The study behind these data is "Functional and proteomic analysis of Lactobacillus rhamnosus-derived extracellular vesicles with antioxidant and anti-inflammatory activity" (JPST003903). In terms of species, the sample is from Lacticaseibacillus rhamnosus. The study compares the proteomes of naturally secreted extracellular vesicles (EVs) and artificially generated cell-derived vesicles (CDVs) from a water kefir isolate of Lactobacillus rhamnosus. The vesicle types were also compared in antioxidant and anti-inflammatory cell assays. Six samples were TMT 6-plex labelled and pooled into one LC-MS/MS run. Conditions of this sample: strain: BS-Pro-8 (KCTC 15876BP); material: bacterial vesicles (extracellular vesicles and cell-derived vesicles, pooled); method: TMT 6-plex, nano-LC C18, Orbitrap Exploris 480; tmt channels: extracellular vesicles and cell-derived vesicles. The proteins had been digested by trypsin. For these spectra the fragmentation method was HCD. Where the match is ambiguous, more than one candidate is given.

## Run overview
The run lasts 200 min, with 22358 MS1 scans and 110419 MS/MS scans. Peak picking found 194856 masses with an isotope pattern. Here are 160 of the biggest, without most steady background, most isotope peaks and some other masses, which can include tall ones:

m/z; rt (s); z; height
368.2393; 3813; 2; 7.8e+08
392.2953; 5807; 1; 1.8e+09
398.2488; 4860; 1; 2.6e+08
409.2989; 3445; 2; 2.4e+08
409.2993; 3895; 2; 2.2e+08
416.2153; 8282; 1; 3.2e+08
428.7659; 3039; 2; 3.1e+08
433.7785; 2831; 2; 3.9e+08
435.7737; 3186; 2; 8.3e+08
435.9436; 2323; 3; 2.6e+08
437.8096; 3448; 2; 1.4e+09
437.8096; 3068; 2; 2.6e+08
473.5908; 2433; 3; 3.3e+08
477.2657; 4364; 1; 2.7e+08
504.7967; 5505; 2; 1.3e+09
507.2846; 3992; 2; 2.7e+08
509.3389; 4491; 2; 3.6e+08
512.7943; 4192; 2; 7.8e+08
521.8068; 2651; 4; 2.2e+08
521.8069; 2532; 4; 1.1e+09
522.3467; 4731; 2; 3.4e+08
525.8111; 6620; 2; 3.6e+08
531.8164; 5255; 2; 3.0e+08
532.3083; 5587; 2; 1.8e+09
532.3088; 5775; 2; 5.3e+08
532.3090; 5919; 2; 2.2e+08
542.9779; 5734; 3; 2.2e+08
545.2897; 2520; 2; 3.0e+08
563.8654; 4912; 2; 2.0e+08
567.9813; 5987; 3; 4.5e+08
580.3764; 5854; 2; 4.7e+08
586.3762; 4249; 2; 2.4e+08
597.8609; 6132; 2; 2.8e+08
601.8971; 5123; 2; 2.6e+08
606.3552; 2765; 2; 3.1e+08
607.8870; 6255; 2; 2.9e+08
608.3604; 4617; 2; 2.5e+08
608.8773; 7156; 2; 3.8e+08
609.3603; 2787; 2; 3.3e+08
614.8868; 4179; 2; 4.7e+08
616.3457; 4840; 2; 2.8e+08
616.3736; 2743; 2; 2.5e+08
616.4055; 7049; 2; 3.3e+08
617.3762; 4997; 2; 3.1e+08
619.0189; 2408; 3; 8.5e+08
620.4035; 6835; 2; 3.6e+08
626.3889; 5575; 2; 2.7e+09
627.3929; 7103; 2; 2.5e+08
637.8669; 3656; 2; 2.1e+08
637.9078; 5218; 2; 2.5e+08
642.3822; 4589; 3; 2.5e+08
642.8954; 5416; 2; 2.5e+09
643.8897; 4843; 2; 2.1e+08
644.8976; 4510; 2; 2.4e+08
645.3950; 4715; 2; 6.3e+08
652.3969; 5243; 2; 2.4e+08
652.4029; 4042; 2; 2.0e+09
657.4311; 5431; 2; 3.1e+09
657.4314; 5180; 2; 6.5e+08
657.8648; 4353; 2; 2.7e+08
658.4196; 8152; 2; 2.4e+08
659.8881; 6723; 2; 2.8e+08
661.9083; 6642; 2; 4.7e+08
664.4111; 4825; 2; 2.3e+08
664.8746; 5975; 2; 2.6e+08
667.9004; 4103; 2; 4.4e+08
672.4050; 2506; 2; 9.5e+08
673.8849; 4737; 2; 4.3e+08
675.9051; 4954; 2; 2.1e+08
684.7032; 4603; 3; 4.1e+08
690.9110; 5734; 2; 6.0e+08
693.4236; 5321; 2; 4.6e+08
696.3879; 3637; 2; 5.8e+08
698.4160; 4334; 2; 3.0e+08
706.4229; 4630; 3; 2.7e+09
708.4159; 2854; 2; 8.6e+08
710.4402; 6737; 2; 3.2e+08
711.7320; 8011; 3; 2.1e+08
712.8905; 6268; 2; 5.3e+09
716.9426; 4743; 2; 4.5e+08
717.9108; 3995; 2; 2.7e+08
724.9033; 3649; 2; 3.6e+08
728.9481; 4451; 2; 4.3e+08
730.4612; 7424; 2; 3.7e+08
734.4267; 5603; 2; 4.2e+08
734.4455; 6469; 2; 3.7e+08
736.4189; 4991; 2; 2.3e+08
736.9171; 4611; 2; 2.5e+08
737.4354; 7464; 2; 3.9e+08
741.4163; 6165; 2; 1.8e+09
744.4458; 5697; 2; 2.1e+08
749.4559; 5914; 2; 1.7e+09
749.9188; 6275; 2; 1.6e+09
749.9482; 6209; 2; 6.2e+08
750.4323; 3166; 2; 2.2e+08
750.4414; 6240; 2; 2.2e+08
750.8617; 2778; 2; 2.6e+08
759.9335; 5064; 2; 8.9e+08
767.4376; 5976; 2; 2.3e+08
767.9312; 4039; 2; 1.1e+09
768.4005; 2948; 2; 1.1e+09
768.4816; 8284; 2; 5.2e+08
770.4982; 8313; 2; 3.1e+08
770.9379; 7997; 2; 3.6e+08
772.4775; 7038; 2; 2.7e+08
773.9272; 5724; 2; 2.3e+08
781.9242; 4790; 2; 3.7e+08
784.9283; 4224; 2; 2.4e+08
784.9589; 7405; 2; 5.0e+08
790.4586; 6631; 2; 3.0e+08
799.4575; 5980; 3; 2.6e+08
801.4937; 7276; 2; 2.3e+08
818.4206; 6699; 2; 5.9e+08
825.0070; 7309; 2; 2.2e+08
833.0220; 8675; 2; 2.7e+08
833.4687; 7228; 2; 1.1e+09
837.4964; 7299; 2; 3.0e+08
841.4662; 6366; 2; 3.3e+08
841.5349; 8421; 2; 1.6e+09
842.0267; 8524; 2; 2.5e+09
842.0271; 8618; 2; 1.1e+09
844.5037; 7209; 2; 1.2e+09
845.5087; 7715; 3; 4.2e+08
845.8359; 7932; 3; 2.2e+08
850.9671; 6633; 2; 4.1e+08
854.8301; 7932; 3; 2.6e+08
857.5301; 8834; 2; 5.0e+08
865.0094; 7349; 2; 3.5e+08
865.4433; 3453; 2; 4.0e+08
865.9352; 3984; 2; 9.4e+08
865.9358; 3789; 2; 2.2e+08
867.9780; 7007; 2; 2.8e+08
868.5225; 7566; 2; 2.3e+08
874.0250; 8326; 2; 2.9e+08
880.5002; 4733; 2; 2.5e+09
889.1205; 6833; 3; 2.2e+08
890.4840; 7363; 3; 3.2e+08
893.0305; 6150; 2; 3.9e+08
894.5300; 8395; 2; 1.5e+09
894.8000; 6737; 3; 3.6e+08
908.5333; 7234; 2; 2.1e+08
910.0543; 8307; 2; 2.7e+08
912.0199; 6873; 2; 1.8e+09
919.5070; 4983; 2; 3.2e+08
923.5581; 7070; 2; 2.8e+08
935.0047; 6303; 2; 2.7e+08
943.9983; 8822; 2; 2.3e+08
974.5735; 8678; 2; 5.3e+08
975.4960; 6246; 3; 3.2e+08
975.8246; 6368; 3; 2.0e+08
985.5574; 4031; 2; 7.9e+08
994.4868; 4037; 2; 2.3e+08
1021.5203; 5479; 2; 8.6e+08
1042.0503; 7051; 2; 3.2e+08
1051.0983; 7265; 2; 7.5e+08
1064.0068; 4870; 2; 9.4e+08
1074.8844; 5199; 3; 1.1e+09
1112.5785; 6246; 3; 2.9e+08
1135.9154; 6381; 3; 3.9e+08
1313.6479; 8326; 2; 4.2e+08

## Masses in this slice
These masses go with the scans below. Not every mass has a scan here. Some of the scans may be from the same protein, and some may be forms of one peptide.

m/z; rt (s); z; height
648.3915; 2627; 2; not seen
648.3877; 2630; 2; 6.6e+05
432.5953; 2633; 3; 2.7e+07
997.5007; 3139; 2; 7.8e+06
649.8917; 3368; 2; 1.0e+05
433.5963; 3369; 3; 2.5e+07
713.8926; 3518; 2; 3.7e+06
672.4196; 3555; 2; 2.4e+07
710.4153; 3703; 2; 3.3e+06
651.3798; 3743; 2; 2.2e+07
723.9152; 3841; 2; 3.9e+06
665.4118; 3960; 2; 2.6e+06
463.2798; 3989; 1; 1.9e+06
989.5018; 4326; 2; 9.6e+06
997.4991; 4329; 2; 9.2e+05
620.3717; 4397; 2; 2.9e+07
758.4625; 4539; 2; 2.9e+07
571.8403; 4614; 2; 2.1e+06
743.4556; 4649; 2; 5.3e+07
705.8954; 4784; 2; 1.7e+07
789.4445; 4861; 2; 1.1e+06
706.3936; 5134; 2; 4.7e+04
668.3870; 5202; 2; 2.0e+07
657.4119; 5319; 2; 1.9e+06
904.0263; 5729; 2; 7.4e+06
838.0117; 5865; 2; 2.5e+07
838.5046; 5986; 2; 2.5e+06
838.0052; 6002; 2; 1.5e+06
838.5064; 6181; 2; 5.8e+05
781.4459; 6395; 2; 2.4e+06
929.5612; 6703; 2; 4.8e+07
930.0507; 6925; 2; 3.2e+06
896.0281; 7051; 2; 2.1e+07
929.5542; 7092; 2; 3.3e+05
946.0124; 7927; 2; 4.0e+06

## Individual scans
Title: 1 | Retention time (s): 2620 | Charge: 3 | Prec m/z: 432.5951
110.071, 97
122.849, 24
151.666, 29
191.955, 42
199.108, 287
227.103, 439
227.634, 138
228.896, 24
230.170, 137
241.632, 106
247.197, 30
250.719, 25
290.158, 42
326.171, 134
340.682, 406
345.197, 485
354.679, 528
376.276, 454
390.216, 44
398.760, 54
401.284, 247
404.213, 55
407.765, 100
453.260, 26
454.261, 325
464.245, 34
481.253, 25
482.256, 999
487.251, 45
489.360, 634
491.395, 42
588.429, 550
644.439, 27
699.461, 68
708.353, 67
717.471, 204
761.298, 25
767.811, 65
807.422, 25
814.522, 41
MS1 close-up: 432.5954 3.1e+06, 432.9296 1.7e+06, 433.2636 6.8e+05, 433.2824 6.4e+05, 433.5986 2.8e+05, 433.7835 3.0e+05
Ranking:
- [+229.1629]-DHPEVLK[+229.1629] (confidence 99%)
Source protein: serine-type D-Ala-D-Ala carboxypeptidase (E6L36_13675, A0A508Z3B1)
Ion assignments:
110.07 → immonium H
199.11 → int PE-CO
227.10 → int PE
230.17 → cleaved tag
241.63 → b2++
290.16 → b3++
326.17 → int PEV
345.20 → b1
354.68 → b4++
376.28 → y1
398.76 → y5-H2O++
404.21 → b5++
407.77 → y5++
454.26 → a2
464.25 → b2-H2O
482.26 → b2
489.36 → y2
588.43 → y3
699.46 → y4-H2O
708.35 → b4
717.47 → y4
807.42 → b5
814.52 → y5

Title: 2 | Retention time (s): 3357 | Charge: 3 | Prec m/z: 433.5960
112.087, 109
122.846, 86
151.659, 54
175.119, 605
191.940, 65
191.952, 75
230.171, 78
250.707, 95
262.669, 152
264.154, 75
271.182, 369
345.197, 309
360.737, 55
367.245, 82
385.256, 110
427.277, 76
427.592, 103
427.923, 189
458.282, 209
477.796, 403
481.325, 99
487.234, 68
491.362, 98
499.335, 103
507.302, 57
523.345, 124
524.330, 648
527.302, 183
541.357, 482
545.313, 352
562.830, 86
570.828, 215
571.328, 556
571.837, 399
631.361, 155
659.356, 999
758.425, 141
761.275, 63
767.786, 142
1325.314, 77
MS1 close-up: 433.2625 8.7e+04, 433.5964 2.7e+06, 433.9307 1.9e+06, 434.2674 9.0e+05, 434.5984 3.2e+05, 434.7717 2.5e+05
Ranking:
- [+229.1629]-DLSNVPLRR (confidence 99%)
Source protein: serine-type D-Ala-D-Ala carboxypeptidase (E6L36_13675, A0A508Z3B1)
Ion assignments:
112.09 → immonium R-NH3
175.12 → y1
230.17 → cleaved tag
262.67 → y4-NH3++
271.18 → y4++
345.20 → b1
367.25 → int PLR
427.28 → y3-NH3
427.59 → precursor-H2O+++
427.92 → precursor-NH3+++
458.28 → b2
477.80 → y8++
523.35 → y4-H2O
524.33 → y4-NH3
527.30 → b3-H2O
541.36 → y4
545.31 → b3
562.83 → b8++
631.36 → a4
659.36 → b4
758.43 → b5

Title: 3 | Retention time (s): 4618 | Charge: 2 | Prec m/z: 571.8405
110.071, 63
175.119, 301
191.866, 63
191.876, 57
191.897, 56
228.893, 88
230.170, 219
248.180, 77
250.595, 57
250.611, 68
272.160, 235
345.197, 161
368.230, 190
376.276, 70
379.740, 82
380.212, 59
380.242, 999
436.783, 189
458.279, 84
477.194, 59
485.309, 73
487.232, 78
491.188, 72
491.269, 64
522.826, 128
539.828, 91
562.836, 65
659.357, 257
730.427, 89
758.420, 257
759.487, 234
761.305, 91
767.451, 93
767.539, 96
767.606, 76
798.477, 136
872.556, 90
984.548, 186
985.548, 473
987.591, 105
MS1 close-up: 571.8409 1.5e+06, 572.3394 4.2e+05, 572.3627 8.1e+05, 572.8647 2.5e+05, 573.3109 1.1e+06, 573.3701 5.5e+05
Compared with scan 2, the neutral mass is about 156.10 Da lighter. Recurring here: that scan's b1, b2, b4, b5 and y1.
Ranking:
- [+229.1629]-DLSNVPLR (confidence 99%)
Source protein: serine-type D-Ala-D-Ala carboxypeptidase (E6L36_13675, A0A508Z3B1)
Ion assignments:
175.12 → y1
230.17 → cleaved tag
345.20 → b1
368.23 → y3-NH3
458.28 → b2
562.84 → precursor-H2O++
659.36 → b4
730.43 → a5
758.42 → b5
798.48 → y7

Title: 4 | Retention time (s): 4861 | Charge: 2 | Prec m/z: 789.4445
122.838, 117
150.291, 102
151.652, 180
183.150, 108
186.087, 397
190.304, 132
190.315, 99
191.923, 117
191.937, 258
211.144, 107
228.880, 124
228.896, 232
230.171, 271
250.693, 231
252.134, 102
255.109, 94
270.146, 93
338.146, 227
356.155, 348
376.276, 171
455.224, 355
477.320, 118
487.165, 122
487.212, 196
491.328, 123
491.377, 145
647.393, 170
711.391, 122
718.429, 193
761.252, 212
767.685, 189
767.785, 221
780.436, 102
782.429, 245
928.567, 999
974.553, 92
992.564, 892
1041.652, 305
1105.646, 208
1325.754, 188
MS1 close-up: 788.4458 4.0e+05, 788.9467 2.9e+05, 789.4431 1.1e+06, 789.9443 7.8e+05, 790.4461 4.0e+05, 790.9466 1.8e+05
Ranking:
- NASTVLPIASM[+15.9949]TK[+229.1629] (confidence 99%)
Source protein: serine-type D-Ala-D-Ala carboxypeptidase (E6L36_13675, A0A508Z3B1)
Ion assignments:
186.09 → b2
230.17 → cleaved tag
255.11 → b3-H2O
356.16 → b4-H2O
376.28 → y1
455.22 → b5-H2O
477.32 → y2
647.39 → y4-CH4SO
711.39 → y4
718.43 → y5-CH4SO
780.44 → precursor-H2O++
782.43 → y5
928.57 → y7-CH4SO
974.55 → y7-H2O
992.56 → y7
1041.65 → y8-CH4SO
1105.65 → y8

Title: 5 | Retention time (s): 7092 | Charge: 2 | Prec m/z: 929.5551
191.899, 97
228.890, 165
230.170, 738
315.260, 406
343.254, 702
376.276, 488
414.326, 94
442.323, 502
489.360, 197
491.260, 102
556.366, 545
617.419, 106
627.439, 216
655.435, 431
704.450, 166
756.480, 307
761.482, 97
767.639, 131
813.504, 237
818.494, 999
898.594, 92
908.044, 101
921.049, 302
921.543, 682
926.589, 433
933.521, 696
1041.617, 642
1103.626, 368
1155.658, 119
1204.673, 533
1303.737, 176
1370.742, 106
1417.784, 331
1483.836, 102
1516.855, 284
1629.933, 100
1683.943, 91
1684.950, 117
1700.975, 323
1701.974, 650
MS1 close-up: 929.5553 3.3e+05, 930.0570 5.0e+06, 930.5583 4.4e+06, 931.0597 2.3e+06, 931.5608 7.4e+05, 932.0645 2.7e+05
Ranking:
- [+229.1629]-IVNVTGLNNSQLK[+229.1629] (confidence 90%)
Source protein: serine-type D-Ala-D-Ala carboxypeptidase (E6L36_13675, A0A508Z3B1)
Ion assignments:
230.17 → cleaved tag
315.26 → a1
343.25 → b1
376.28 → y1
414.33 → a2
442.32 → b2
489.36 → y2
556.37 → b3
617.42 → y3
627.44 → a4
655.44 → b4
704.45 → y4
756.48 → b5
813.50 → b6
818.49 → y5
898.59 → a7
921.05 → precursor-NH3++
926.59 → b7

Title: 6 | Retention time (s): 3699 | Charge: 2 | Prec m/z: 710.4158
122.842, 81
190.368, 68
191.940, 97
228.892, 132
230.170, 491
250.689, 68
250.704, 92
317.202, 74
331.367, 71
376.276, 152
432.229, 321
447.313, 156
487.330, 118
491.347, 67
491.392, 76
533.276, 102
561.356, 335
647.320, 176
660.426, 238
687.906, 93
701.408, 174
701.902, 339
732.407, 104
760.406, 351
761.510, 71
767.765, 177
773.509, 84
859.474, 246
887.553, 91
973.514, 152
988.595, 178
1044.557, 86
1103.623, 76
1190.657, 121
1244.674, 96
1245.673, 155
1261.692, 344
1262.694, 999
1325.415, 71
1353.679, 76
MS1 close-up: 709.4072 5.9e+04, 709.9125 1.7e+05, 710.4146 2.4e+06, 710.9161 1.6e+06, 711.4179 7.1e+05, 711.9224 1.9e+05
Ranking:
- [+229.1629]-SDTNLVNAK[+229.1629] (confidence 99%)
Source protein: serine-type D-Ala-D-Ala carboxypeptidase (E6L36_13675, A0A508Z3B1)
Ion assignments:
230.17 → cleaved tag
317.20 → b1
376.28 → y1
432.23 → b2
447.31 → y2
533.28 → b3
561.36 → y3
647.32 → b4
660.43 → y4
701.41 → precursor-H2O++
701.90 → precursor-NH3++
732.41 → a5
760.41 → b5
773.51 → y5
859.47 → b6
887.55 → y6
973.51 → b7
988.60 → y7
1044.56 → b8
1103.62 → y8

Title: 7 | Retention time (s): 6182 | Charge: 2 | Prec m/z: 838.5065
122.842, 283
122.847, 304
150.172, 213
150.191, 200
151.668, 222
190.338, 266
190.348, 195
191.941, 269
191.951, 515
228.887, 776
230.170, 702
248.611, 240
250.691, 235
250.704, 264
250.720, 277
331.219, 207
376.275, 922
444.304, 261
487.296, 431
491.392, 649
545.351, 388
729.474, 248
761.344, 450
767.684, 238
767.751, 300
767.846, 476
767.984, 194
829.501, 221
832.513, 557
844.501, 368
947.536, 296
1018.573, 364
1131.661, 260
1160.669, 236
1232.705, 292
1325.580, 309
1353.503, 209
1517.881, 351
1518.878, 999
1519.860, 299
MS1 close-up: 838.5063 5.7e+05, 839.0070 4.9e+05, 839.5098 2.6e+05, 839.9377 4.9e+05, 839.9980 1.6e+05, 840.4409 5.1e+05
Ranking:
- [+229.1629]-TITLAN[+0.9840]AGQSIK[+229.1629] (confidence 99%)
Source protein: serine-type D-Ala-D-Ala carboxypeptidase (E6L36_13675, A0A508Z3B1)
Ion assignments:
230.17 → cleaved tag
331.22 → b1
376.28 → y1
444.30 → b2
545.35 → b3
729.47 → b5
829.50 → precursor-H2O++
832.51 → y6
844.50 → b6
947.54 → y7
1018.57 → y8
1131.66 → y9
1232.71 → y10

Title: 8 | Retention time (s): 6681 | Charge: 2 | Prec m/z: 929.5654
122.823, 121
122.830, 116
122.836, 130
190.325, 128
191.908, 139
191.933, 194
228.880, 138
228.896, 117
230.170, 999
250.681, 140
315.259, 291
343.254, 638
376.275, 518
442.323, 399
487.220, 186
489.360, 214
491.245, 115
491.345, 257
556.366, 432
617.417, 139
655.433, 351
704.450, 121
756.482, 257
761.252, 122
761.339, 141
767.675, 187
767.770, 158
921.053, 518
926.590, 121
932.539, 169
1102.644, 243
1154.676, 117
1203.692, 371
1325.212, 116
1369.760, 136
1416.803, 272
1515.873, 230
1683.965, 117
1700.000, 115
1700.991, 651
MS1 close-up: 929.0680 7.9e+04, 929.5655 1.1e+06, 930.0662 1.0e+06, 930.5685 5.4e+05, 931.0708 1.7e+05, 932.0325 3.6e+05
Same precursor as scan 5, but 7 min earlier. The peaks in common include that scan's b3, b4, b5, b7, y1, y2, y3 and y4.
Ranking:
- [+229.1629]-IVNVTGLNNSQLK[+229.1629] (confidence 99%)
Source protein: serine-type D-Ala-D-Ala carboxypeptidase (E6L36_13675, A0A508Z3B1)
Ion assignments:
230.17 → cleaved tag
315.26 → a1
343.25 → b1
376.28 → y1
442.32 → b2
489.36 → y2
556.37 → b3
617.42 → y3
655.43 → b4
704.45 → y4
756.48 → b5
921.05 → precursor-NH3++
926.59 → b7
932.54 → y6
1102.64 → y8
1154.68 → b9
1203.69 → y9
1369.76 → b11
1416.80 → y11
1515.87 → y12

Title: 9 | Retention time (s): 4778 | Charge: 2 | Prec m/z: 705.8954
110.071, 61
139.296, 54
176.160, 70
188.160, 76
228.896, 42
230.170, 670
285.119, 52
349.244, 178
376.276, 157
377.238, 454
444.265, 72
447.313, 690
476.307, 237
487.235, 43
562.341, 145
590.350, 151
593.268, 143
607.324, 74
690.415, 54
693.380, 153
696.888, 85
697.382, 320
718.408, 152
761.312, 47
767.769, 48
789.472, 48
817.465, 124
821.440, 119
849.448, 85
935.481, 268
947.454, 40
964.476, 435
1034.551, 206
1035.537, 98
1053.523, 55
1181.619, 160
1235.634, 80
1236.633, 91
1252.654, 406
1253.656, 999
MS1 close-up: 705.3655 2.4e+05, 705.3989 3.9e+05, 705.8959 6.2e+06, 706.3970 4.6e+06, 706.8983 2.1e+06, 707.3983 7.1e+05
Ranking:
- [+229.1629]-FVNQMDAK[+229.1629] (confidence 99%)
Source protein: serine-type D-Ala-D-Ala carboxypeptidase (E6L36_13675, A0A508Z3B1)
Ion assignments:
230.17 → cleaved tag
349.24 → a1
376.28 → y1
377.24 → b1
447.31 → y2
476.31 → b2
562.34 → y3
590.35 → b3
690.42 → a4
693.38 → y4
696.89 → precursor-H2O++
697.38 → precursor-NH3++
718.41 → b4
821.44 → y5
849.45 → b5
935.48 → y6
947.45 → b6-NH3
964.48 → b6
1034.55 → y7

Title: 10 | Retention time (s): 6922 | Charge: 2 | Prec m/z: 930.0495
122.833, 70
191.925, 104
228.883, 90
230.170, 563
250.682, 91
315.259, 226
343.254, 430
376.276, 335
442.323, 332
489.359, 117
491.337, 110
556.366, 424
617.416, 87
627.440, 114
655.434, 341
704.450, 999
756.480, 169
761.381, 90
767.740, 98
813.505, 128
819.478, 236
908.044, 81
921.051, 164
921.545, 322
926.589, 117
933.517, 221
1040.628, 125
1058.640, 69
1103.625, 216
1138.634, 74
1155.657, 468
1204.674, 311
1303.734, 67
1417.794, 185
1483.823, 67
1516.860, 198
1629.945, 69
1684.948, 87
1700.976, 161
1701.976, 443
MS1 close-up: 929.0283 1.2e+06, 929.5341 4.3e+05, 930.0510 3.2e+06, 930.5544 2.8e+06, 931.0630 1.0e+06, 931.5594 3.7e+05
Relative to scan 8, the neutral mass is about 0.97 Da heavier. Shared peaks include that scan's b3, b4, b5, b7, y1, y2, y3 and y4. Shifted by that mass: that scan's b9 to 1155.66, y6 to 933.52, y8 to 1103.63, y9 to 1204.67, y11 to 1417.79.
Ranking:
- [+229.1629]-IVNVTGLNN[+0.9840]SQLK[+229.1629] (confidence 99%)
Source protein: serine-type D-Ala-D-Ala carboxypeptidase (E6L36_13675, A0A508Z3B1)
Ion assignments:
230.17 → cleaved tag
315.26 → a1
343.25 → b1
376.28 → y1
442.32 → b2
489.36 → y2
556.37 → b3
617.42 → y3
627.44 → a4
655.43 → b4
704.45 → y4
756.48 → b5
813.51 → b6
819.48 → y5
921.05 → precursor-H2O++
921.55 → precursor-NH3++
926.59 → b7
933.52 → y6
1040.63 → b8
1103.63 → y8
1138.63 → b9-NH3
1155.66 → b9
1204.67 → y9
1303.73 → y10
1417.79 → y11
1483.82 → b12
1516.86 → y12

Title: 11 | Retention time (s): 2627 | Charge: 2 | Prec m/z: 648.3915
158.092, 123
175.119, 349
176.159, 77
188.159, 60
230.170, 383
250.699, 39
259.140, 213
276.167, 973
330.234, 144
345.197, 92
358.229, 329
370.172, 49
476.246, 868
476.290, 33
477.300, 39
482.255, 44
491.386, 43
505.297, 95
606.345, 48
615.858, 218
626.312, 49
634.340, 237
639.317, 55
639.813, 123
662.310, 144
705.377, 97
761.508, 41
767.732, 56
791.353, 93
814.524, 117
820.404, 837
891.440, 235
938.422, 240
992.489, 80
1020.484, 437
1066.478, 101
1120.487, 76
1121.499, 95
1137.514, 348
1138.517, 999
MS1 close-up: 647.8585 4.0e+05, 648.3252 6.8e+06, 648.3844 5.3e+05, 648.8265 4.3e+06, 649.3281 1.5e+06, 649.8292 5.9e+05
Same neutral mass as scan 1, in a different charge state and at about the same time. Shared peaks include scan 1's b1, b2 and y5.
Ranking:
- [+229.1629]-DHPEVLK[+229.1629] (confidence 80%)
- none of these (confidence 20%)
Source protein: serine-type D-Ala-D-Ala carboxypeptidase (E6L36_13675, A0A508Z3B1), if the peptide is right
Ion assignments:
230.17 → cleaved tag
345.20 → b1
476.29 → y6++
482.26 → b2
814.52 → y5
Probably co-isolated: [+229.1629]-QFEADAETR [z=2] - y1 175.12, y2 276.17, y4 476.25, b2 505.30, b3 634.34, y6 662.31, b4 705.38, y7 791.35, b5 820.40, b6 891.44, y8 938.42, b7 1020.48

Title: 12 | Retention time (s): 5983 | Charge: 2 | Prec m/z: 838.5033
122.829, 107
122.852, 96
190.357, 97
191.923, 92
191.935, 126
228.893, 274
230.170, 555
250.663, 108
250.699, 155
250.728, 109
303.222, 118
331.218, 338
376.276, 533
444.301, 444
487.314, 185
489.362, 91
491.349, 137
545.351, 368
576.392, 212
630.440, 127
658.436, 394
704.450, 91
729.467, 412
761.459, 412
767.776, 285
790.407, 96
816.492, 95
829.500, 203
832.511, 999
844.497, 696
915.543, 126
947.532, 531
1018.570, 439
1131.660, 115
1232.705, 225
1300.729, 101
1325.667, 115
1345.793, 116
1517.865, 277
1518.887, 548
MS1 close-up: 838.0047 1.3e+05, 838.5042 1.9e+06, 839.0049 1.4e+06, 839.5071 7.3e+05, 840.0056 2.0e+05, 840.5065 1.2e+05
The same precursor as scan 7, but 3 min earlier. The peaks in common include that scan's b5, b6, y1, y6, y7, y8, y9 and y10.
Ranking:
- [+229.1629]-TITLAN[+0.9840]AGQSIK[+229.1629] (confidence 99%)
Source protein: serine-type D-Ala-D-Ala carboxypeptidase (E6L36_13675, A0A508Z3B1)
Ion assignments:
230.17 → cleaved tag
303.22 → a1
331.22 → b1
376.28 → y1
444.30 → b2
489.36 → y2
545.35 → b3
576.39 → y3
630.44 → a4
658.44 → b4
704.45 → y4
729.47 → b5
829.50 → precursor-H2O++
832.51 → y6
844.50 → b6
915.54 → b7
947.53 → y7
1018.57 → y8
1131.66 → y9
1232.71 → y10
1300.73 → b11
1345.79 → y11

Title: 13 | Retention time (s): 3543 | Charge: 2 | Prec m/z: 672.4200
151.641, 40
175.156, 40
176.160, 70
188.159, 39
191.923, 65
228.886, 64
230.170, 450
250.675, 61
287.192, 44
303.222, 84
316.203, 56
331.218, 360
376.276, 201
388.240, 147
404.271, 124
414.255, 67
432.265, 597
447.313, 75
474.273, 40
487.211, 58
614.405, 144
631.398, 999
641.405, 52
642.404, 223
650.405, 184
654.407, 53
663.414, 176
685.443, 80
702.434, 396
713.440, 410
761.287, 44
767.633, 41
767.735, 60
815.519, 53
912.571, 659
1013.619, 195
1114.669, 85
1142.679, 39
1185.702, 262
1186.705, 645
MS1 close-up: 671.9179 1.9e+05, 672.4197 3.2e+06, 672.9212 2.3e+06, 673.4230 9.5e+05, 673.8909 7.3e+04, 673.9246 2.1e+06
Ranking:
- [+229.1629]-TTPIAPSAK[+229.1629] (confidence 99%)
Source protein: serine-type D-Ala-D-Ala carboxypeptidase (E6L36_13675, A0A508Z3B1)
Ion assignments:
230.17 → cleaved tag
303.22 → a1
316.20 → y4++
331.22 → b1
376.28 → y1
404.27 → a2
414.26 → b2-H2O
432.27 → b2
447.31 → y2
614.41 → a4
631.40 → y4
642.40 → b4
663.41 → precursor-H2O++
685.44 → a5
702.43 → y5
713.44 → b5
815.52 → y6
912.57 → y7
1013.62 → y8

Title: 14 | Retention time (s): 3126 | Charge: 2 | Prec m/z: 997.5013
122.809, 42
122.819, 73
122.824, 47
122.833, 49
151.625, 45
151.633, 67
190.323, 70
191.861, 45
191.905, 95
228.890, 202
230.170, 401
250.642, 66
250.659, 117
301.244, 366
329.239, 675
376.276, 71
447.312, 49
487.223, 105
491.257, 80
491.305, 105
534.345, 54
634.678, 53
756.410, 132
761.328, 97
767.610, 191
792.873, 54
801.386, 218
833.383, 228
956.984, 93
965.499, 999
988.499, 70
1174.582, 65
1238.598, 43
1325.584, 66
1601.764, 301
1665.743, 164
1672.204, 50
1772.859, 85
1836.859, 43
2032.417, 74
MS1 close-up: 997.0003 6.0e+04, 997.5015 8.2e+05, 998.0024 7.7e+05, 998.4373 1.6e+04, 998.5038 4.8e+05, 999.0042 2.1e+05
Ranking:
- [+229.1629]-VPGTGDNAENEM[+15.9949]SAK[+229.1629] (confidence 90%)
Source protein: serine-type D-Ala-D-Ala carboxypeptidase (E6L36_13675, A0A508Z3B1)
Ion assignments:
230.17 → cleaved tag
301.24 → a1
329.24 → b1
376.28 → y1
447.31 → y2
534.35 → y3
756.41 → b6
801.39 → y14-CH4SO++
833.38 → y14++
965.50 → precursor-CH4SO++
988.50 → precursor-H2O++
1238.60 → y9
1601.76 → y14-CH4SO

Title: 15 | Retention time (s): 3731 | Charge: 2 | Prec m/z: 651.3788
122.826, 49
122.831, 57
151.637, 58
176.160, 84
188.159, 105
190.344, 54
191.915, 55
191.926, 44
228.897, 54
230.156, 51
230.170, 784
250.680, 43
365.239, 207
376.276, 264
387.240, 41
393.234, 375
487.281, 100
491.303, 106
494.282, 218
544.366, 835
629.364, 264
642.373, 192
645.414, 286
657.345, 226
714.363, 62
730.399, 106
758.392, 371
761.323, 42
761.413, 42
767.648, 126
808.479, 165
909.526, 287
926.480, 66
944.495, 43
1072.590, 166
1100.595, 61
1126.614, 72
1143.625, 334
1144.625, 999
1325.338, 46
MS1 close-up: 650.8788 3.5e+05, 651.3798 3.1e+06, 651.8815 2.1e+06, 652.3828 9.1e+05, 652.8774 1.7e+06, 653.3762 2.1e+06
Ranking:
- [+229.1629]-YTYTPAK[+229.1629] (confidence 99%)
Source protein: serine-type D-Ala-D-Ala carboxypeptidase (E6L36_13675, A0A508Z3B1)
Ion assignments:
230.17 → cleaved tag
365.24 → a1
376.28 → y1
393.23 → b1
494.28 → b2
544.37 → y3
642.37 → precursor-H2O++
645.41 → y4
657.35 → b3
730.40 → a4
758.39 → b4
808.48 → y5
909.53 → y6
926.48 → b6

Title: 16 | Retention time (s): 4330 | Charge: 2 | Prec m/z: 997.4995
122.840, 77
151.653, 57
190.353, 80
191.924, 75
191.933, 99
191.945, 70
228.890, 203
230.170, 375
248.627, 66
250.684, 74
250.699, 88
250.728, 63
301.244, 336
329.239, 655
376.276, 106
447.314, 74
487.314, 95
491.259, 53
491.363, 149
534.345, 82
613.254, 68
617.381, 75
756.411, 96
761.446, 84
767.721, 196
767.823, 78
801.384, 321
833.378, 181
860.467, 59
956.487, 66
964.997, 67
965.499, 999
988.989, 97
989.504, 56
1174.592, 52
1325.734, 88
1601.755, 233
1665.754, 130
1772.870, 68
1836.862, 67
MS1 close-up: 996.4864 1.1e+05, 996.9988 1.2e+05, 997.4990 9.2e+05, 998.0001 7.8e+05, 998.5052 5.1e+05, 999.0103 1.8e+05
The same precursor as scan 14, but 20 min later. Shared peaks include scan 14's b1, b6, y1, y2, y3 and y14++.
Ranking:
- [+229.1629]-VPGTGDNAENEM[+15.9949]SAK[+229.1629] (confidence 90%)
Source protein: serine-type D-Ala-D-Ala carboxypeptidase (E6L36_13675, A0A508Z3B1)
Ion assignments:
230.17 → cleaved tag
301.24 → a1
329.24 → b1
376.28 → y1
447.31 → y2
534.35 → y3
617.38 → y4-CH4SO
756.41 → b6
801.38 → y14-CH4SO++
833.38 → y14++
860.47 → y6-CH4SO
965.50 → precursor-CH4SO++
988.99 → precursor-NH3++
989.50 → y7-CH4SO
1174.59 → y9-CH4SO
1601.76 → y14-CH4SO
1665.75 → y14

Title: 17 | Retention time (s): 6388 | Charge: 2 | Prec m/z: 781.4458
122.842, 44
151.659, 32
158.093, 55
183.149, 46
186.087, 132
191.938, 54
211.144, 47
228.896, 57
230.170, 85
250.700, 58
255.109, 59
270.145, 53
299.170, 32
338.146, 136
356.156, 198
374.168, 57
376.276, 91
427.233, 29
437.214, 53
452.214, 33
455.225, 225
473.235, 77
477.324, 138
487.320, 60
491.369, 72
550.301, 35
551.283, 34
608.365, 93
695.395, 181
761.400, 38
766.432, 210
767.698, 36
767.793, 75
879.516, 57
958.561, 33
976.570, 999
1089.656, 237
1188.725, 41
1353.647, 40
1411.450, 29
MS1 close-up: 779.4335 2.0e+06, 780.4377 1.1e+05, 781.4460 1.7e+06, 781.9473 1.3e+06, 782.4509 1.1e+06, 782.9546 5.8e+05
Against scan 4, the neutral mass is about 16.00 Da lighter. The peaks in common include that scan's b2, y1 and y2. Moved by the same mass: scan 4's y4 to 695.40, y5 to 766.43, y7 to 976.57, y8 to 1089.66.
Ranking:
- NASTVLPIASMTK[+229.1629] (confidence 99%)
Source protein: serine-type D-Ala-D-Ala carboxypeptidase (E6L36_13675, A0A508Z3B1)
Ion assignments:
158.09 → a2
183.15 → int LP-CO
186.09 → b2
211.14 → int LP
230.17 → cleaved tag
255.11 → b3-H2O
356.16 → b4-H2O
374.17 → b4
376.28 → y1
455.23 → b5-H2O
473.24 → b5
477.32 → y2
608.37 → y3
695.40 → y4
766.43 → y5
879.52 → y6
958.56 → y7-H2O
976.57 → y7
1089.66 → y8
1188.73 → y9

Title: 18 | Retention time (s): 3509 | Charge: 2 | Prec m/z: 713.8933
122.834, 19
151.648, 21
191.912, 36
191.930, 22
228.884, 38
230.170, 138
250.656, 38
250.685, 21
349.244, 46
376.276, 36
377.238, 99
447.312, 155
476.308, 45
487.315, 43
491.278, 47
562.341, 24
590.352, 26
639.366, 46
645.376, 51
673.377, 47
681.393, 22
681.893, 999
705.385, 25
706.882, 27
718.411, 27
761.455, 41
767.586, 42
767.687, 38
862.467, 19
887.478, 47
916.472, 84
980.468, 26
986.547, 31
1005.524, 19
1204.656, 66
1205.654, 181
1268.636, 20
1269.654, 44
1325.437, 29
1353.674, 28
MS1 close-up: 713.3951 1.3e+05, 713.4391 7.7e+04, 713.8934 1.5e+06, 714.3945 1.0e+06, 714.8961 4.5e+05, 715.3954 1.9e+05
Relative to scan 9, the neutral mass is about 16.00 Da heavier. Shared peaks include scan 9's b1, b2, b3, b4, y1, y2 and y3. Shifted by that mass: that scan's b6 to 980.47.
Ranking:
- [+229.1629]-FVNQM[+15.9949]DAK[+229.1629] (confidence 99%)
Source protein: serine-type D-Ala-D-Ala carboxypeptidase (E6L36_13675, A0A508Z3B1)
Ion assignments:
230.17 → cleaved tag
349.24 → a1
376.28 → y1
377.24 → b1
447.31 → y2
476.31 → b2
562.34 → y3
590.35 → b3
645.38 → y4-CH4SO
681.89 → precursor-CH4SO++
705.39 → precursor-NH3++
718.41 → b4
887.48 → y6-CH4SO
916.47 → b6-CH4SO
980.47 → b6
986.55 → y7-CH4SO

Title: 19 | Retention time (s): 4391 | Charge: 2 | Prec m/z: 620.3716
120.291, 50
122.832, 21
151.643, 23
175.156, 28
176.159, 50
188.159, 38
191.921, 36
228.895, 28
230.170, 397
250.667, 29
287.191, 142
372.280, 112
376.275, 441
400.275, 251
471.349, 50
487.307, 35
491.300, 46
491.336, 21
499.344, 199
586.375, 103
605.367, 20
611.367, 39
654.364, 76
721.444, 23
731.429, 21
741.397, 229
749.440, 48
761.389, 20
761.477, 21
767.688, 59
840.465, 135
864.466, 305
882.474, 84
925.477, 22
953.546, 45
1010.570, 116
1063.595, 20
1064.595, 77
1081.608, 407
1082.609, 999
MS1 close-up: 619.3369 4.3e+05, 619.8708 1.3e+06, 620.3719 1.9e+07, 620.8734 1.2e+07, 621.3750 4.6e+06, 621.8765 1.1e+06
Ranking:
- [+229.1629]-GLVSYDK[+229.1629] (confidence 99%)
Source protein: serine-type D-Ala-D-Ala carboxypeptidase (E6L36_13675, A0A508Z3B1)
Ion assignments:
230.17 → cleaved tag
287.19 → b1
372.28 → a2
376.28 → y1
400.28 → b2
471.35 → a3
491.30 → y2
499.34 → b3
586.38 → b4
611.37 → precursor-H2O++
654.36 → y3
721.44 → a5
731.43 → b5-H2O
741.40 → y4
749.44 → b5
840.47 → y5
864.47 → b6
953.55 → y6

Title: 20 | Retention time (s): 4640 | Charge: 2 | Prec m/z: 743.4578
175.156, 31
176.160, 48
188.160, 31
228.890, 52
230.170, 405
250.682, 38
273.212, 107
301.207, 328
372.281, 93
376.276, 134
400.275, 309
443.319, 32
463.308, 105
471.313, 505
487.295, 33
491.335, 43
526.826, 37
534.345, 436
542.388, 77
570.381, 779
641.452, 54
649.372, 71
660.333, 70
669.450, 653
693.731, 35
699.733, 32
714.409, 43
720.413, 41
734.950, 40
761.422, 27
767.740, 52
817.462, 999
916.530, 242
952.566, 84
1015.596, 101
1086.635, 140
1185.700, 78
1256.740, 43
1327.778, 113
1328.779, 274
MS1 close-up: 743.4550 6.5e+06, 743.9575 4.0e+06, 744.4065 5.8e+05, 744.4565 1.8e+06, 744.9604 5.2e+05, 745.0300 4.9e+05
Ranking:
- [+229.1629]-AVAVVPADASK[+229.1629] (confidence 99%)
Source protein: serine-type D-Ala-D-Ala carboxypeptidase (E6L36_13675, A0A508Z3B1)
Ion assignments:
230.17 → cleaved tag
273.21 → a1
301.21 → b1
372.28 → a2
376.28 → y1
400.28 → b2
443.32 → a3
463.31 → y2
471.31 → b3
534.35 → y3
542.39 → a4
570.38 → b4
641.45 → a5
649.37 → y4
669.45 → b5
720.41 → y5
817.46 → y6
916.53 → y7
952.57 → b8
1015.60 → y8
1086.64 → y9
1185.70 → y10

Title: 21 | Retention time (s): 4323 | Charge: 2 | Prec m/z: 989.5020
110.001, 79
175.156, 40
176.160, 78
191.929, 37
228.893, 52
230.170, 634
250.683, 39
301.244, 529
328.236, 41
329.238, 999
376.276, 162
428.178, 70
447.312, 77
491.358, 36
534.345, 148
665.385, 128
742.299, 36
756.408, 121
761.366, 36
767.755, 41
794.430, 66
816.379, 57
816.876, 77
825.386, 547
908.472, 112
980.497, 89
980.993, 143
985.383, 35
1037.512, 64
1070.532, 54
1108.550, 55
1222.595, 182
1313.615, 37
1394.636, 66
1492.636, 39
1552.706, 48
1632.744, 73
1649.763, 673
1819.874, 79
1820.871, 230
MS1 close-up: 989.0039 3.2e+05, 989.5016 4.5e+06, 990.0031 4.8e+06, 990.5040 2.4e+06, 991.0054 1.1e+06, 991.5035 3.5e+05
Relative to scan 16, this peptide measures about 16.00 Da lighter. Recurring here: scan 16's b1, b6, y1, y2 and y3. Shifted by that mass, divided by the ion's charge: that scan's y14 to 1649.76, y14++ to 825.39.
Ranking:
- [+229.1629]-VPGTGDNAENEMSAK[+229.1629] (confidence 99%)
Source protein: serine-type D-Ala-D-Ala carboxypeptidase (E6L36_13675, A0A508Z3B1)
Ion assignments:
230.17 → cleaved tag
301.24 → a1
329.24 → b1
376.28 → y1
428.18 → int PGTGD
447.31 → y2
534.35 → y3
665.39 → y4
756.41 → b6
794.43 → y5
816.38 → y14-H2O++
816.88 → y14-NH3++
825.39 → y14++
908.47 → y6
980.50 → precursor-H2O++
980.99 → precursor-NH3++
1037.51 → y7
1070.53 → b9
1108.55 → y8
1222.60 → y9
1313.62 → b11
1394.64 → y11
1552.71 → y13
1632.74 → y14-NH3
1649.76 → y14

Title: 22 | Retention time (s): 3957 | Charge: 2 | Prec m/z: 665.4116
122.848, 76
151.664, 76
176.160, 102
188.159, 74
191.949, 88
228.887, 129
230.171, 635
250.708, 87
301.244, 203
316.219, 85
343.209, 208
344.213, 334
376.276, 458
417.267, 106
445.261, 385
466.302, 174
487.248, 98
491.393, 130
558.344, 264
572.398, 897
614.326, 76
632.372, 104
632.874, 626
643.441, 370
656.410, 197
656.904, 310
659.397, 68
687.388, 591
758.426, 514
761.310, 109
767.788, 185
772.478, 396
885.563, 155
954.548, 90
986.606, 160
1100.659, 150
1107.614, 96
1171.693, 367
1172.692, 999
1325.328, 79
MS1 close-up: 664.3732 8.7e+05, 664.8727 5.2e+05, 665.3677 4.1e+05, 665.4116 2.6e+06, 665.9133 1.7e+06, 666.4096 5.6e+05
Ranking:
- [+229.1629]-NTIEAPVK[+229.1629] (confidence 99%)
Source protein: serine-type D-Ala-D-Ala carboxypeptidase (E6L36_13675, A0A508Z3B1)
Ion assignments:
230.17 → cleaved tag
316.22 → a1
344.21 → b1
376.28 → y1
417.27 → a2
445.26 → b2
558.34 → b3
572.40 → y3
643.44 → y4
656.41 → precursor-H2O++
656.90 → precursor-NH3++
659.40 → a4
687.39 → b4
758.43 → b5
772.48 → y5
885.56 → y6
954.55 → b7
986.61 → y7

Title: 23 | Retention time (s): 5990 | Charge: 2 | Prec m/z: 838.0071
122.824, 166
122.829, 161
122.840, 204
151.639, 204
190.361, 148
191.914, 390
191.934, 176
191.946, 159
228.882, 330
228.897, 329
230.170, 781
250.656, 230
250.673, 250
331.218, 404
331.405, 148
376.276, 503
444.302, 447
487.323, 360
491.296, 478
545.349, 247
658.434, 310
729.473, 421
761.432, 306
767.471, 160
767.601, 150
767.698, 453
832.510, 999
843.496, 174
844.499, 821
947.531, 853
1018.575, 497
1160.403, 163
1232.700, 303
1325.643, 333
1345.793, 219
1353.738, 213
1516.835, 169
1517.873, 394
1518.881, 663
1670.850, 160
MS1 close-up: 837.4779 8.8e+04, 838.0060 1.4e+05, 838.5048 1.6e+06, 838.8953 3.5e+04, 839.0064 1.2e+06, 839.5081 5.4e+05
Relative to scan 12, the neutral mass is about 0.99 Da lighter. Recurring here: that scan's b1, b2, b3, b4, b5, y1 and y6.
Ranking:
- [+229.1629]-TITLANAGQSIK[+229.1629] (confidence 90%)
Source protein: serine-type D-Ala-D-Ala carboxypeptidase (E6L36_13675, A0A508Z3B1)
Ion assignments:
230.17 → cleaved tag
331.22 → b1
376.28 → y1
444.30 → b2
545.35 → b3
658.43 → b4
729.47 → b5
832.51 → y6

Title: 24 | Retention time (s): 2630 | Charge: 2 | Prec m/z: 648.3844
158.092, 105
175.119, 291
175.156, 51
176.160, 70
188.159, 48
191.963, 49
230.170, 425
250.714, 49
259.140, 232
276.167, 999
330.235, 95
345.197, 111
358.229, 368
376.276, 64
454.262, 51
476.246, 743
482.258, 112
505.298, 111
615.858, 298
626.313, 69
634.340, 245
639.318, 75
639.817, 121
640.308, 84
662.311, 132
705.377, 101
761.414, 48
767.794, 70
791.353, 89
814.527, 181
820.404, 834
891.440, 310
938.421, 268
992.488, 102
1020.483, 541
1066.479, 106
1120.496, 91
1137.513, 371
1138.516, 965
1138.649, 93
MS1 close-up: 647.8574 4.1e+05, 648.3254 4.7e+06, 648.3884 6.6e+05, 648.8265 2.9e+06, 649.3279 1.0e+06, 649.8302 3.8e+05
Same neutral mass as scan 1, in a different charge state and at about the same time. The peaks in common include that scan's b1, b2, y1 and y5.
Ranking:
- [+229.1629]-DHPEVLK[+229.1629] (confidence 85%)
- none of these (confidence 15%)
Source protein: serine-type D-Ala-D-Ala carboxypeptidase (E6L36_13675, A0A508Z3B1)
Ion assignments:
230.17 → cleaved tag
345.20 → b1
376.28 → y1
454.26 → a2
482.26 → b2
814.53 → y5
Probably co-isolated: [+229.1629]-QFEADAETR [z=2] - y1 175.12, y2 276.17, y4 476.25, b2 505.30, b3 634.34, y6 662.31, b4 705.38, y7 791.35, b5 820.40, b6 891.44, y8 938.42, b7 1020.48

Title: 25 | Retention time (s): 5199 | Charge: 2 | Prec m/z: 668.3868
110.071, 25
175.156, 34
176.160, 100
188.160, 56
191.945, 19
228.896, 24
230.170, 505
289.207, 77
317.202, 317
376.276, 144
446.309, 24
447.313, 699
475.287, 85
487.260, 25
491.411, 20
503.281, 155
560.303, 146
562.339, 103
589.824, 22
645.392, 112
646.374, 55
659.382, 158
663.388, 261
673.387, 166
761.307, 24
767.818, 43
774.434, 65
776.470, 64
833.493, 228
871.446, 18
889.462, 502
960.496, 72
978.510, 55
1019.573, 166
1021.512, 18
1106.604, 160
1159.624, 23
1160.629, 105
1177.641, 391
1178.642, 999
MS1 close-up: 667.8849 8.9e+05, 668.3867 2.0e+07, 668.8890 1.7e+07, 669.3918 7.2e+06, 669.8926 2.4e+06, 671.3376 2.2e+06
Ranking:
- [+229.1629]-SWGITDAK[+229.1629] (confidence 99%)
Source protein: serine-type D-Ala-D-Ala carboxypeptidase (E6L36_13675, A0A508Z3B1)
Ion assignments:
230.17 → cleaved tag
289.21 → a1
317.20 → b1
376.28 → y1
447.31 → y2
475.29 → a2
503.28 → b2
560.30 → b3
562.34 → y3
645.39 → a4
659.38 → precursor-H2O++
663.39 → y4
673.39 → b4
774.43 → b5
776.47 → y5
833.49 → y6
871.45 → b6-H2O
889.46 → b6
960.50 → b7
1019.57 → y7

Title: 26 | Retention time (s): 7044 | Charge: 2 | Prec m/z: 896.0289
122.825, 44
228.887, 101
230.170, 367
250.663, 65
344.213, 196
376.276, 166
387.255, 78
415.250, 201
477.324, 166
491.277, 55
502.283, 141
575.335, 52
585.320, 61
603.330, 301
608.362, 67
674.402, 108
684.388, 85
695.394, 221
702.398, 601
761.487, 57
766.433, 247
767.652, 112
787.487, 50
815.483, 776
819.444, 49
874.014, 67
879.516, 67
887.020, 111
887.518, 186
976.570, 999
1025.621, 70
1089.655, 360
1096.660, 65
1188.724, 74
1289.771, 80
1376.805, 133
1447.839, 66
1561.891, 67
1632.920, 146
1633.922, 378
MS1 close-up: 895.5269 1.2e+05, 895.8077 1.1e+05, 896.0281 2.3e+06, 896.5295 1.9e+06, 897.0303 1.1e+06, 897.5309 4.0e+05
Compared with scan 17, the neutral mass is about 229.17 Da heavier. Recurring here: that scan's y2, y3, y4, y5, y6, y7, y8 and y9. Moved by the same mass: scan 17's b2 to 415.25, b4 to 603.33, b5 to 702.40.
Ranking:
- [+229.1629]-NASTVLPIASMTK[+229.1629] (confidence 99%)
Source protein: serine-type D-Ala-D-Ala carboxypeptidase (E6L36_13675, A0A508Z3B1)
Ion assignments:
230.17 → cleaved tag
344.21 → b1
376.28 → y1
387.26 → a2
415.25 → b2
477.32 → y2
502.28 → b3
575.34 → a4
585.32 → b4-H2O
603.33 → b4
608.36 → y3
674.40 → a5
684.39 → b5-H2O
695.39 → y4
702.40 → b5
766.43 → y5
787.49 → a6
815.48 → b6
879.52 → y6
887.02 → precursor-H2O++
887.52 → precursor-NH3++
976.57 → y7
1025.62 → b8
1089.66 → y8
1096.66 → b9
1188.72 → y9
1289.77 → y10
1376.81 → y11
1447.84 → y12

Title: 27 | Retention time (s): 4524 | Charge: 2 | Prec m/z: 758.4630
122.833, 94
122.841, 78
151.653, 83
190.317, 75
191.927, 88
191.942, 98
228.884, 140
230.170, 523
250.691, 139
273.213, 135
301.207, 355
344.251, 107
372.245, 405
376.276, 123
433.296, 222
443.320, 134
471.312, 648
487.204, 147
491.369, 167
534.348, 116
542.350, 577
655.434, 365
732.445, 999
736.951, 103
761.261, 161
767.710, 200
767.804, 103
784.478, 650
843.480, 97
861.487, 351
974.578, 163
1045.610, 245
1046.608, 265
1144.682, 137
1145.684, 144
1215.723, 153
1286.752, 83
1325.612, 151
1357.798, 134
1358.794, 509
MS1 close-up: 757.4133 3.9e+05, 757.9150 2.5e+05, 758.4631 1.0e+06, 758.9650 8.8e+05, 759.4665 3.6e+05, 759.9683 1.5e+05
Ranking:
- [+229.1629]-AAVAIEPTTGK[+229.1629] (confidence 99%)
Source protein: serine-type D-Ala-D-Ala carboxypeptidase (E6L36_13675, A0A508Z3B1)
Ion assignments:
230.17 → cleaved tag
273.21 → a1
301.21 → b1
344.25 → a2
372.25 → b2
376.28 → y1
433.30 → y2
443.32 → a3
471.31 → b3
534.35 → y3
542.35 → b4
655.43 → b5
732.45 → y5
784.48 → b6
843.48 → y6-H2O
861.49 → y6
974.58 → y7
1045.61 → y8
1046.61 → y8 iso1
1144.68 → y9
1145.68 → y9 iso1
1215.72 → y10

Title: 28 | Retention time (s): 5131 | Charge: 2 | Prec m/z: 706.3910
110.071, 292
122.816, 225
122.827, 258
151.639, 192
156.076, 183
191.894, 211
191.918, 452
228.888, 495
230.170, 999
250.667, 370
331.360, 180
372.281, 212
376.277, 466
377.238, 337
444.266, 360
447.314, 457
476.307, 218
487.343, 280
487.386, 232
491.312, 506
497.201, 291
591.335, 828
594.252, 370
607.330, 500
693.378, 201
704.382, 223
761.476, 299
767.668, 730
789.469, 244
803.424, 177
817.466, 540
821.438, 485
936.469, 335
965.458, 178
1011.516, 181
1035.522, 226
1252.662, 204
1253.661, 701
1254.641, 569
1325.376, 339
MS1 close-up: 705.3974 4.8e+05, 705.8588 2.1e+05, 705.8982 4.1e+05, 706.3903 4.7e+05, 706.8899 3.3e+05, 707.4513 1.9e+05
Relative to scan 9, the neutral mass is about 0.99 Da heavier. Shared peaks include scan 9's b1, b2, y1, y2, y4 and y5. Shifted by that mass: that scan's b3 to 591.34, b6 to 965.46, y6 to 936.47, y7 to 1035.52.
Ranking:
- [+229.1629]-FVN[+0.9840]QMDAK[+229.1629] (confidence 99%)
Source protein: serine-type D-Ala-D-Ala carboxypeptidase (E6L36_13675, A0A508Z3B1)
Ion assignments:
230.17 → cleaved tag
376.28 → y1
377.24 → b1
447.31 → y2
476.31 → b2
591.34 → b3
693.38 → y4
803.42 → y5-H2O
821.44 → y5
936.47 → y6
965.46 → b6
1035.52 → y7

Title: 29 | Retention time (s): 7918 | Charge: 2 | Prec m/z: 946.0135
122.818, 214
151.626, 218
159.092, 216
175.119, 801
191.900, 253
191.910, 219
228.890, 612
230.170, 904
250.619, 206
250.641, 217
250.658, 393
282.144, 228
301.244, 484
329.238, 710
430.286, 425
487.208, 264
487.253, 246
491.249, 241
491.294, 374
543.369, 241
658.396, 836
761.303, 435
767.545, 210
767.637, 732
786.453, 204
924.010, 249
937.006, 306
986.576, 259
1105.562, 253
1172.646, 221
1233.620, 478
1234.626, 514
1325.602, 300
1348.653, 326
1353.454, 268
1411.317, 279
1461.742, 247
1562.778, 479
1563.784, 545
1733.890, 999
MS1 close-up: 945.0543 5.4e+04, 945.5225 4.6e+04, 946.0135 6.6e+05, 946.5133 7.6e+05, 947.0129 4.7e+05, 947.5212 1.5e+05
Ranking:
- [+229.1629]-VTLDQSIWTISQDR (confidence 99%)
Source protein: serine-type D-Ala-D-Ala carboxypeptidase (E6L36_13675, A0A508Z3B1)
Ion assignments:
159.09 → immonium W
175.12 → y1
230.17 → cleaved tag
301.24 → a1
329.24 → b1
430.29 → b2
543.37 → b3
658.40 → b4
786.45 → b5
937.01 → precursor-H2O++
986.58 → b7
1105.56 → y9
1172.65 → b8
1233.62 → y10
1234.63 → y10 iso1
1348.65 → y11
1461.74 → y12
1562.78 → y13
1563.78 → y13 iso1

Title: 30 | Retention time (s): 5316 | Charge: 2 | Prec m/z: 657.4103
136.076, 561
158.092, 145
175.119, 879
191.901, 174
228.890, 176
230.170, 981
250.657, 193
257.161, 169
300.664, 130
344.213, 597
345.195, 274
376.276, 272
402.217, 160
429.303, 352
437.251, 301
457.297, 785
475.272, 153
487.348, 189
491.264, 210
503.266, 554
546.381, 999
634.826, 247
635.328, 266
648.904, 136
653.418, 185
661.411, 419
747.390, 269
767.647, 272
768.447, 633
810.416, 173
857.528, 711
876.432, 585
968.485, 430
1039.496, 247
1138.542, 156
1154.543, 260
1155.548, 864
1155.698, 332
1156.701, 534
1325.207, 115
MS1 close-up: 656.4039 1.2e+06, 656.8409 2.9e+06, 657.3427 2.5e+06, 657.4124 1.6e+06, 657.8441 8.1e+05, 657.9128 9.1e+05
Ranking:
- [+229.1629]-NLPVDGLK[+229.1629] (confidence 90%)
Source protein: serine-type D-Ala-D-Ala carboxypeptidase (E6L36_13675, A0A508Z3B1)
Ion assignments:
230.17 → cleaved tag
344.21 → b1
376.28 → y1
429.30 → a2
457.30 → b2
546.38 → y3
648.90 → precursor-NH3++
653.42 → b4
661.41 → y4
768.45 → b5
857.53 → y6
Probably co-isolated: [+229.1629]-DGTPFEYVR [z=2] - y1 175.12, b2 402.22, y3 437.25, b3 503.27, b5 747.39, y6 810.42, b6 876.43, y8 968.49, b7 1039.50

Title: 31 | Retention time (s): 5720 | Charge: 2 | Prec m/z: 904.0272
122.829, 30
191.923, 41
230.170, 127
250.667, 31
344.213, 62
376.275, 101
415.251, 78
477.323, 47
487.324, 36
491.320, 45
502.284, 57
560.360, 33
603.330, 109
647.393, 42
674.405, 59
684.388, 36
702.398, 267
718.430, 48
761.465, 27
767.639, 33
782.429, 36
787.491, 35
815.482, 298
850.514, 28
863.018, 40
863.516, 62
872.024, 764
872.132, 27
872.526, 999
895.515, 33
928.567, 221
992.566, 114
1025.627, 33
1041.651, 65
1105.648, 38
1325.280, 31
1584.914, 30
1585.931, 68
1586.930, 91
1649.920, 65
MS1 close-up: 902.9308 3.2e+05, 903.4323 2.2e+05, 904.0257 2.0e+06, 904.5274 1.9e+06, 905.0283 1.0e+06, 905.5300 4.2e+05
Relative to scan 4, this peptide measures about 229.17 Da heavier. The peaks in common include scan 4's y1, y2, y5, y7 and y8. Moved by the same mass: that scan's b2 to 415.25.
Ranking:
- [+229.1629]-NASTVLPIASM[+15.9949]TK[+229.1629] (confidence 99%)
Source protein: serine-type D-Ala-D-Ala carboxypeptidase (E6L36_13675, A0A508Z3B1)
Ion assignments:
230.17 → cleaved tag
344.21 → b1
376.28 → y1
415.25 → b2
477.32 → y2
502.28 → b3
560.36 → y3-CH4SO
603.33 → b4
647.39 → y4-CH4SO
674.41 → a5
684.39 → b5-H2O
702.40 → b5
718.43 → y5-CH4SO
782.43 → y5
787.49 → a6
815.48 → b6
872.02 → precursor-CH4SO++
872.53 → precursor-CH4SO++ iso1
895.52 → y6
928.57 → y7-CH4SO
992.57 → y7
1025.63 → b8
1041.65 → y8-CH4SO
1105.65 → y8

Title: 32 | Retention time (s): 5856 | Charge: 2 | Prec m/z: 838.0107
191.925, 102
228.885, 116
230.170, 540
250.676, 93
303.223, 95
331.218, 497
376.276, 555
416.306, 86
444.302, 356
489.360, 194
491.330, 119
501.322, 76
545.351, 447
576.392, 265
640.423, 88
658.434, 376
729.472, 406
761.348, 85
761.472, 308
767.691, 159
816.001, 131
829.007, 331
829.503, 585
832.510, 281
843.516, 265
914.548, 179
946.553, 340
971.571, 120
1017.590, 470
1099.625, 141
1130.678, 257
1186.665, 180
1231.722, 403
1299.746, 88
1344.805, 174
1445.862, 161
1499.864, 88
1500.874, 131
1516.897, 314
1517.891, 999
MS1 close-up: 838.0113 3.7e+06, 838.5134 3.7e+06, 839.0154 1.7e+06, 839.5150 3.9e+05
Same precursor as scan 23, but 2 min earlier. Recurring here: that scan's b1, b2, b3, b4, b5, y1 and y6.
Ranking:
- [+229.1629]-TITLANAGQSIK[+229.1629] (confidence 99%)
Source protein: serine-type D-Ala-D-Ala carboxypeptidase (E6L36_13675, A0A508Z3B1)
Ion assignments:
230.17 → cleaved tag
303.22 → a1
331.22 → b1
376.28 → y1
416.31 → a2
444.30 → b2
489.36 → y2
545.35 → b3
576.39 → y3
640.42 → b4-H2O
658.43 → b4
729.47 → b5
761.47 → y5
829.01 → precursor-H2O++
829.50 → precursor-NH3++
832.51 → y6
843.52 → b6
914.55 → b7
946.55 → y7
971.57 → b8
1017.59 → y8
1099.63 → b9
1130.68 → y9
1186.67 → b10
1231.72 → y10
1299.75 → b11
1344.81 → y11

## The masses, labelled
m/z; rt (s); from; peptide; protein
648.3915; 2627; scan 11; [+229.1629]-DHPEVLK[+229.1629] (uncertain); serine-type D-Ala-D-Ala carboxypeptidase (A0A508Z3B1), if the peptide is right
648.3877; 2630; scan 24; [+229.1629]-DHPEVLK[+229.1629]; serine-type D-Ala-D-Ala carboxypeptidase (A0A508Z3B1)
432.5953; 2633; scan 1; [+229.1629]-DHPEVLK[+229.1629]; serine-type D-Ala-D-Ala carboxypeptidase (A0A508Z3B1)
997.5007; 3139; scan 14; [+229.1629]-VPGTGDNAENEM[+15.9949]SAK[+229.1629]; serine-type D-Ala-D-Ala carboxypeptidase (A0A508Z3B1)
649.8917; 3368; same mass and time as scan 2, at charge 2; [+229.1629]-DLSNVPLRR; serine-type D-Ala-D-Ala carboxypeptidase (A0A508Z3B1)
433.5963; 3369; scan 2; [+229.1629]-DLSNVPLRR; serine-type D-Ala-D-Ala carboxypeptidase (A0A508Z3B1)
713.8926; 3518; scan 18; [+229.1629]-FVNQM[+15.9949]DAK[+229.1629]; serine-type D-Ala-D-Ala carboxypeptidase (A0A508Z3B1)
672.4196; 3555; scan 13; [+229.1629]-TTPIAPSAK[+229.1629]; serine-type D-Ala-D-Ala carboxypeptidase (A0A508Z3B1)
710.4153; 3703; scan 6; [+229.1629]-SDTNLVNAK[+229.1629]; serine-type D-Ala-D-Ala carboxypeptidase (A0A508Z3B1)
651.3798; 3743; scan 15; [+229.1629]-YTYTPAK[+229.1629]; serine-type D-Ala-D-Ala carboxypeptidase (A0A508Z3B1)
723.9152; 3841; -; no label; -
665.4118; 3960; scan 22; [+229.1629]-NTIEAPVK[+229.1629]; serine-type D-Ala-D-Ala carboxypeptidase (A0A508Z3B1)
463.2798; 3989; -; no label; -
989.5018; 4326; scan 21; [+229.1629]-VPGTGDNAENEMSAK[+229.1629]; serine-type D-Ala-D-Ala carboxypeptidase (A0A508Z3B1)
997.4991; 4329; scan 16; [+229.1629]-VPGTGDNAENEM[+15.9949]SAK[+229.1629]; serine-type D-Ala-D-Ala carboxypeptidase (A0A508Z3B1)
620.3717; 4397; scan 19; [+229.1629]-GLVSYDK[+229.1629]; serine-type D-Ala-D-Ala carboxypeptidase (A0A508Z3B1)
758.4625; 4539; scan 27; [+229.1629]-AAVAIEPTTGK[+229.1629]; serine-type D-Ala-D-Ala carboxypeptidase (A0A508Z3B1)
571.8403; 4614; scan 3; [+229.1629]-DLSNVPLR; serine-type D-Ala-D-Ala carboxypeptidase (A0A508Z3B1)
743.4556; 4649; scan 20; [+229.1629]-AVAVVPADASK[+229.1629]; serine-type D-Ala-D-Ala carboxypeptidase (A0A508Z3B1)
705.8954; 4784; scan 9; [+229.1629]-FVNQMDAK[+229.1629]; serine-type D-Ala-D-Ala carboxypeptidase (A0A508Z3B1)
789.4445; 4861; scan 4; NASTVLPIASM[+15.9949]TK[+229.1629]; serine-type D-Ala-D-Ala carboxypeptidase (A0A508Z3B1)
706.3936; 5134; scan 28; [+229.1629]-FVN[+0.9840]QMDAK[+229.1629]; serine-type D-Ala-D-Ala carboxypeptidase (A0A508Z3B1)
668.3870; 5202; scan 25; [+229.1629]-SWGITDAK[+229.1629]; serine-type D-Ala-D-Ala carboxypeptidase (A0A508Z3B1)
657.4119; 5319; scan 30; [+229.1629]-NLPVDGLK[+229.1629]; serine-type D-Ala-D-Ala carboxypeptidase (A0A508Z3B1)
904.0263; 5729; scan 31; [+229.1629]-NASTVLPIASM[+15.9949]TK[+229.1629]; serine-type D-Ala-D-Ala carboxypeptidase (A0A508Z3B1)
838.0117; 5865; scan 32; [+229.1629]-TITLANAGQSIK[+229.1629]; serine-type D-Ala-D-Ala carboxypeptidase (A0A508Z3B1)
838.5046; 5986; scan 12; [+229.1629]-TITLAN[+0.9840]AGQSIK[+229.1629]; serine-type D-Ala-D-Ala carboxypeptidase (A0A508Z3B1)
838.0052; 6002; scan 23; [+229.1629]-TITLANAGQSIK[+229.1629]; serine-type D-Ala-D-Ala carboxypeptidase (A0A508Z3B1)
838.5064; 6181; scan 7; [+229.1629]-TITLAN[+0.9840]AGQSIK[+229.1629]; serine-type D-Ala-D-Ala carboxypeptidase (A0A508Z3B1)
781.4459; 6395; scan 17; NASTVLPIASMTK[+229.1629]; serine-type D-Ala-D-Ala carboxypeptidase (A0A508Z3B1)
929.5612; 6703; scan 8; [+229.1629]-IVNVTGLNNSQLK[+229.1629]; serine-type D-Ala-D-Ala carboxypeptidase (A0A508Z3B1)
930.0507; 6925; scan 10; [+229.1629]-IVNVTGLNN[+0.9840]SQLK[+229.1629]; serine-type D-Ala-D-Ala carboxypeptidase (A0A508Z3B1)
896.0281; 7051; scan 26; [+229.1629]-NASTVLPIASMTK[+229.1629]; serine-type D-Ala-D-Ala carboxypeptidase (A0A508Z3B1)
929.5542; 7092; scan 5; [+229.1629]-IVNVTGLNNSQLK[+229.1629]; serine-type D-Ala-D-Ala carboxypeptidase (A0A508Z3B1)
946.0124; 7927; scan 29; [+229.1629]-VTLDQSIWTISQDR; serine-type D-Ala-D-Ala carboxypeptidase (A0A508Z3B1)

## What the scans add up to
- Scans 1, 2, 3, 4, 5, 6, 7, 8, 9, 10, 12, 13, 14, 15, 16, 17, 18, 19, 20, 21, 22, 23, 24, 25, 26, 27, 28, 29, 30, 31 and 32: 18 peptides of serine-type D-Ala-D-Ala carboxypeptidase (E6L36_13675, A0A508Z3B1). These scans cover residues 33-52, 58-70, 92-114, 150-157, 160-180, 184-198, 210-216, 244-258, 312-323, 337-356, 361-367 and 372-379 of its 436 residues. Scan 11 may belong here too.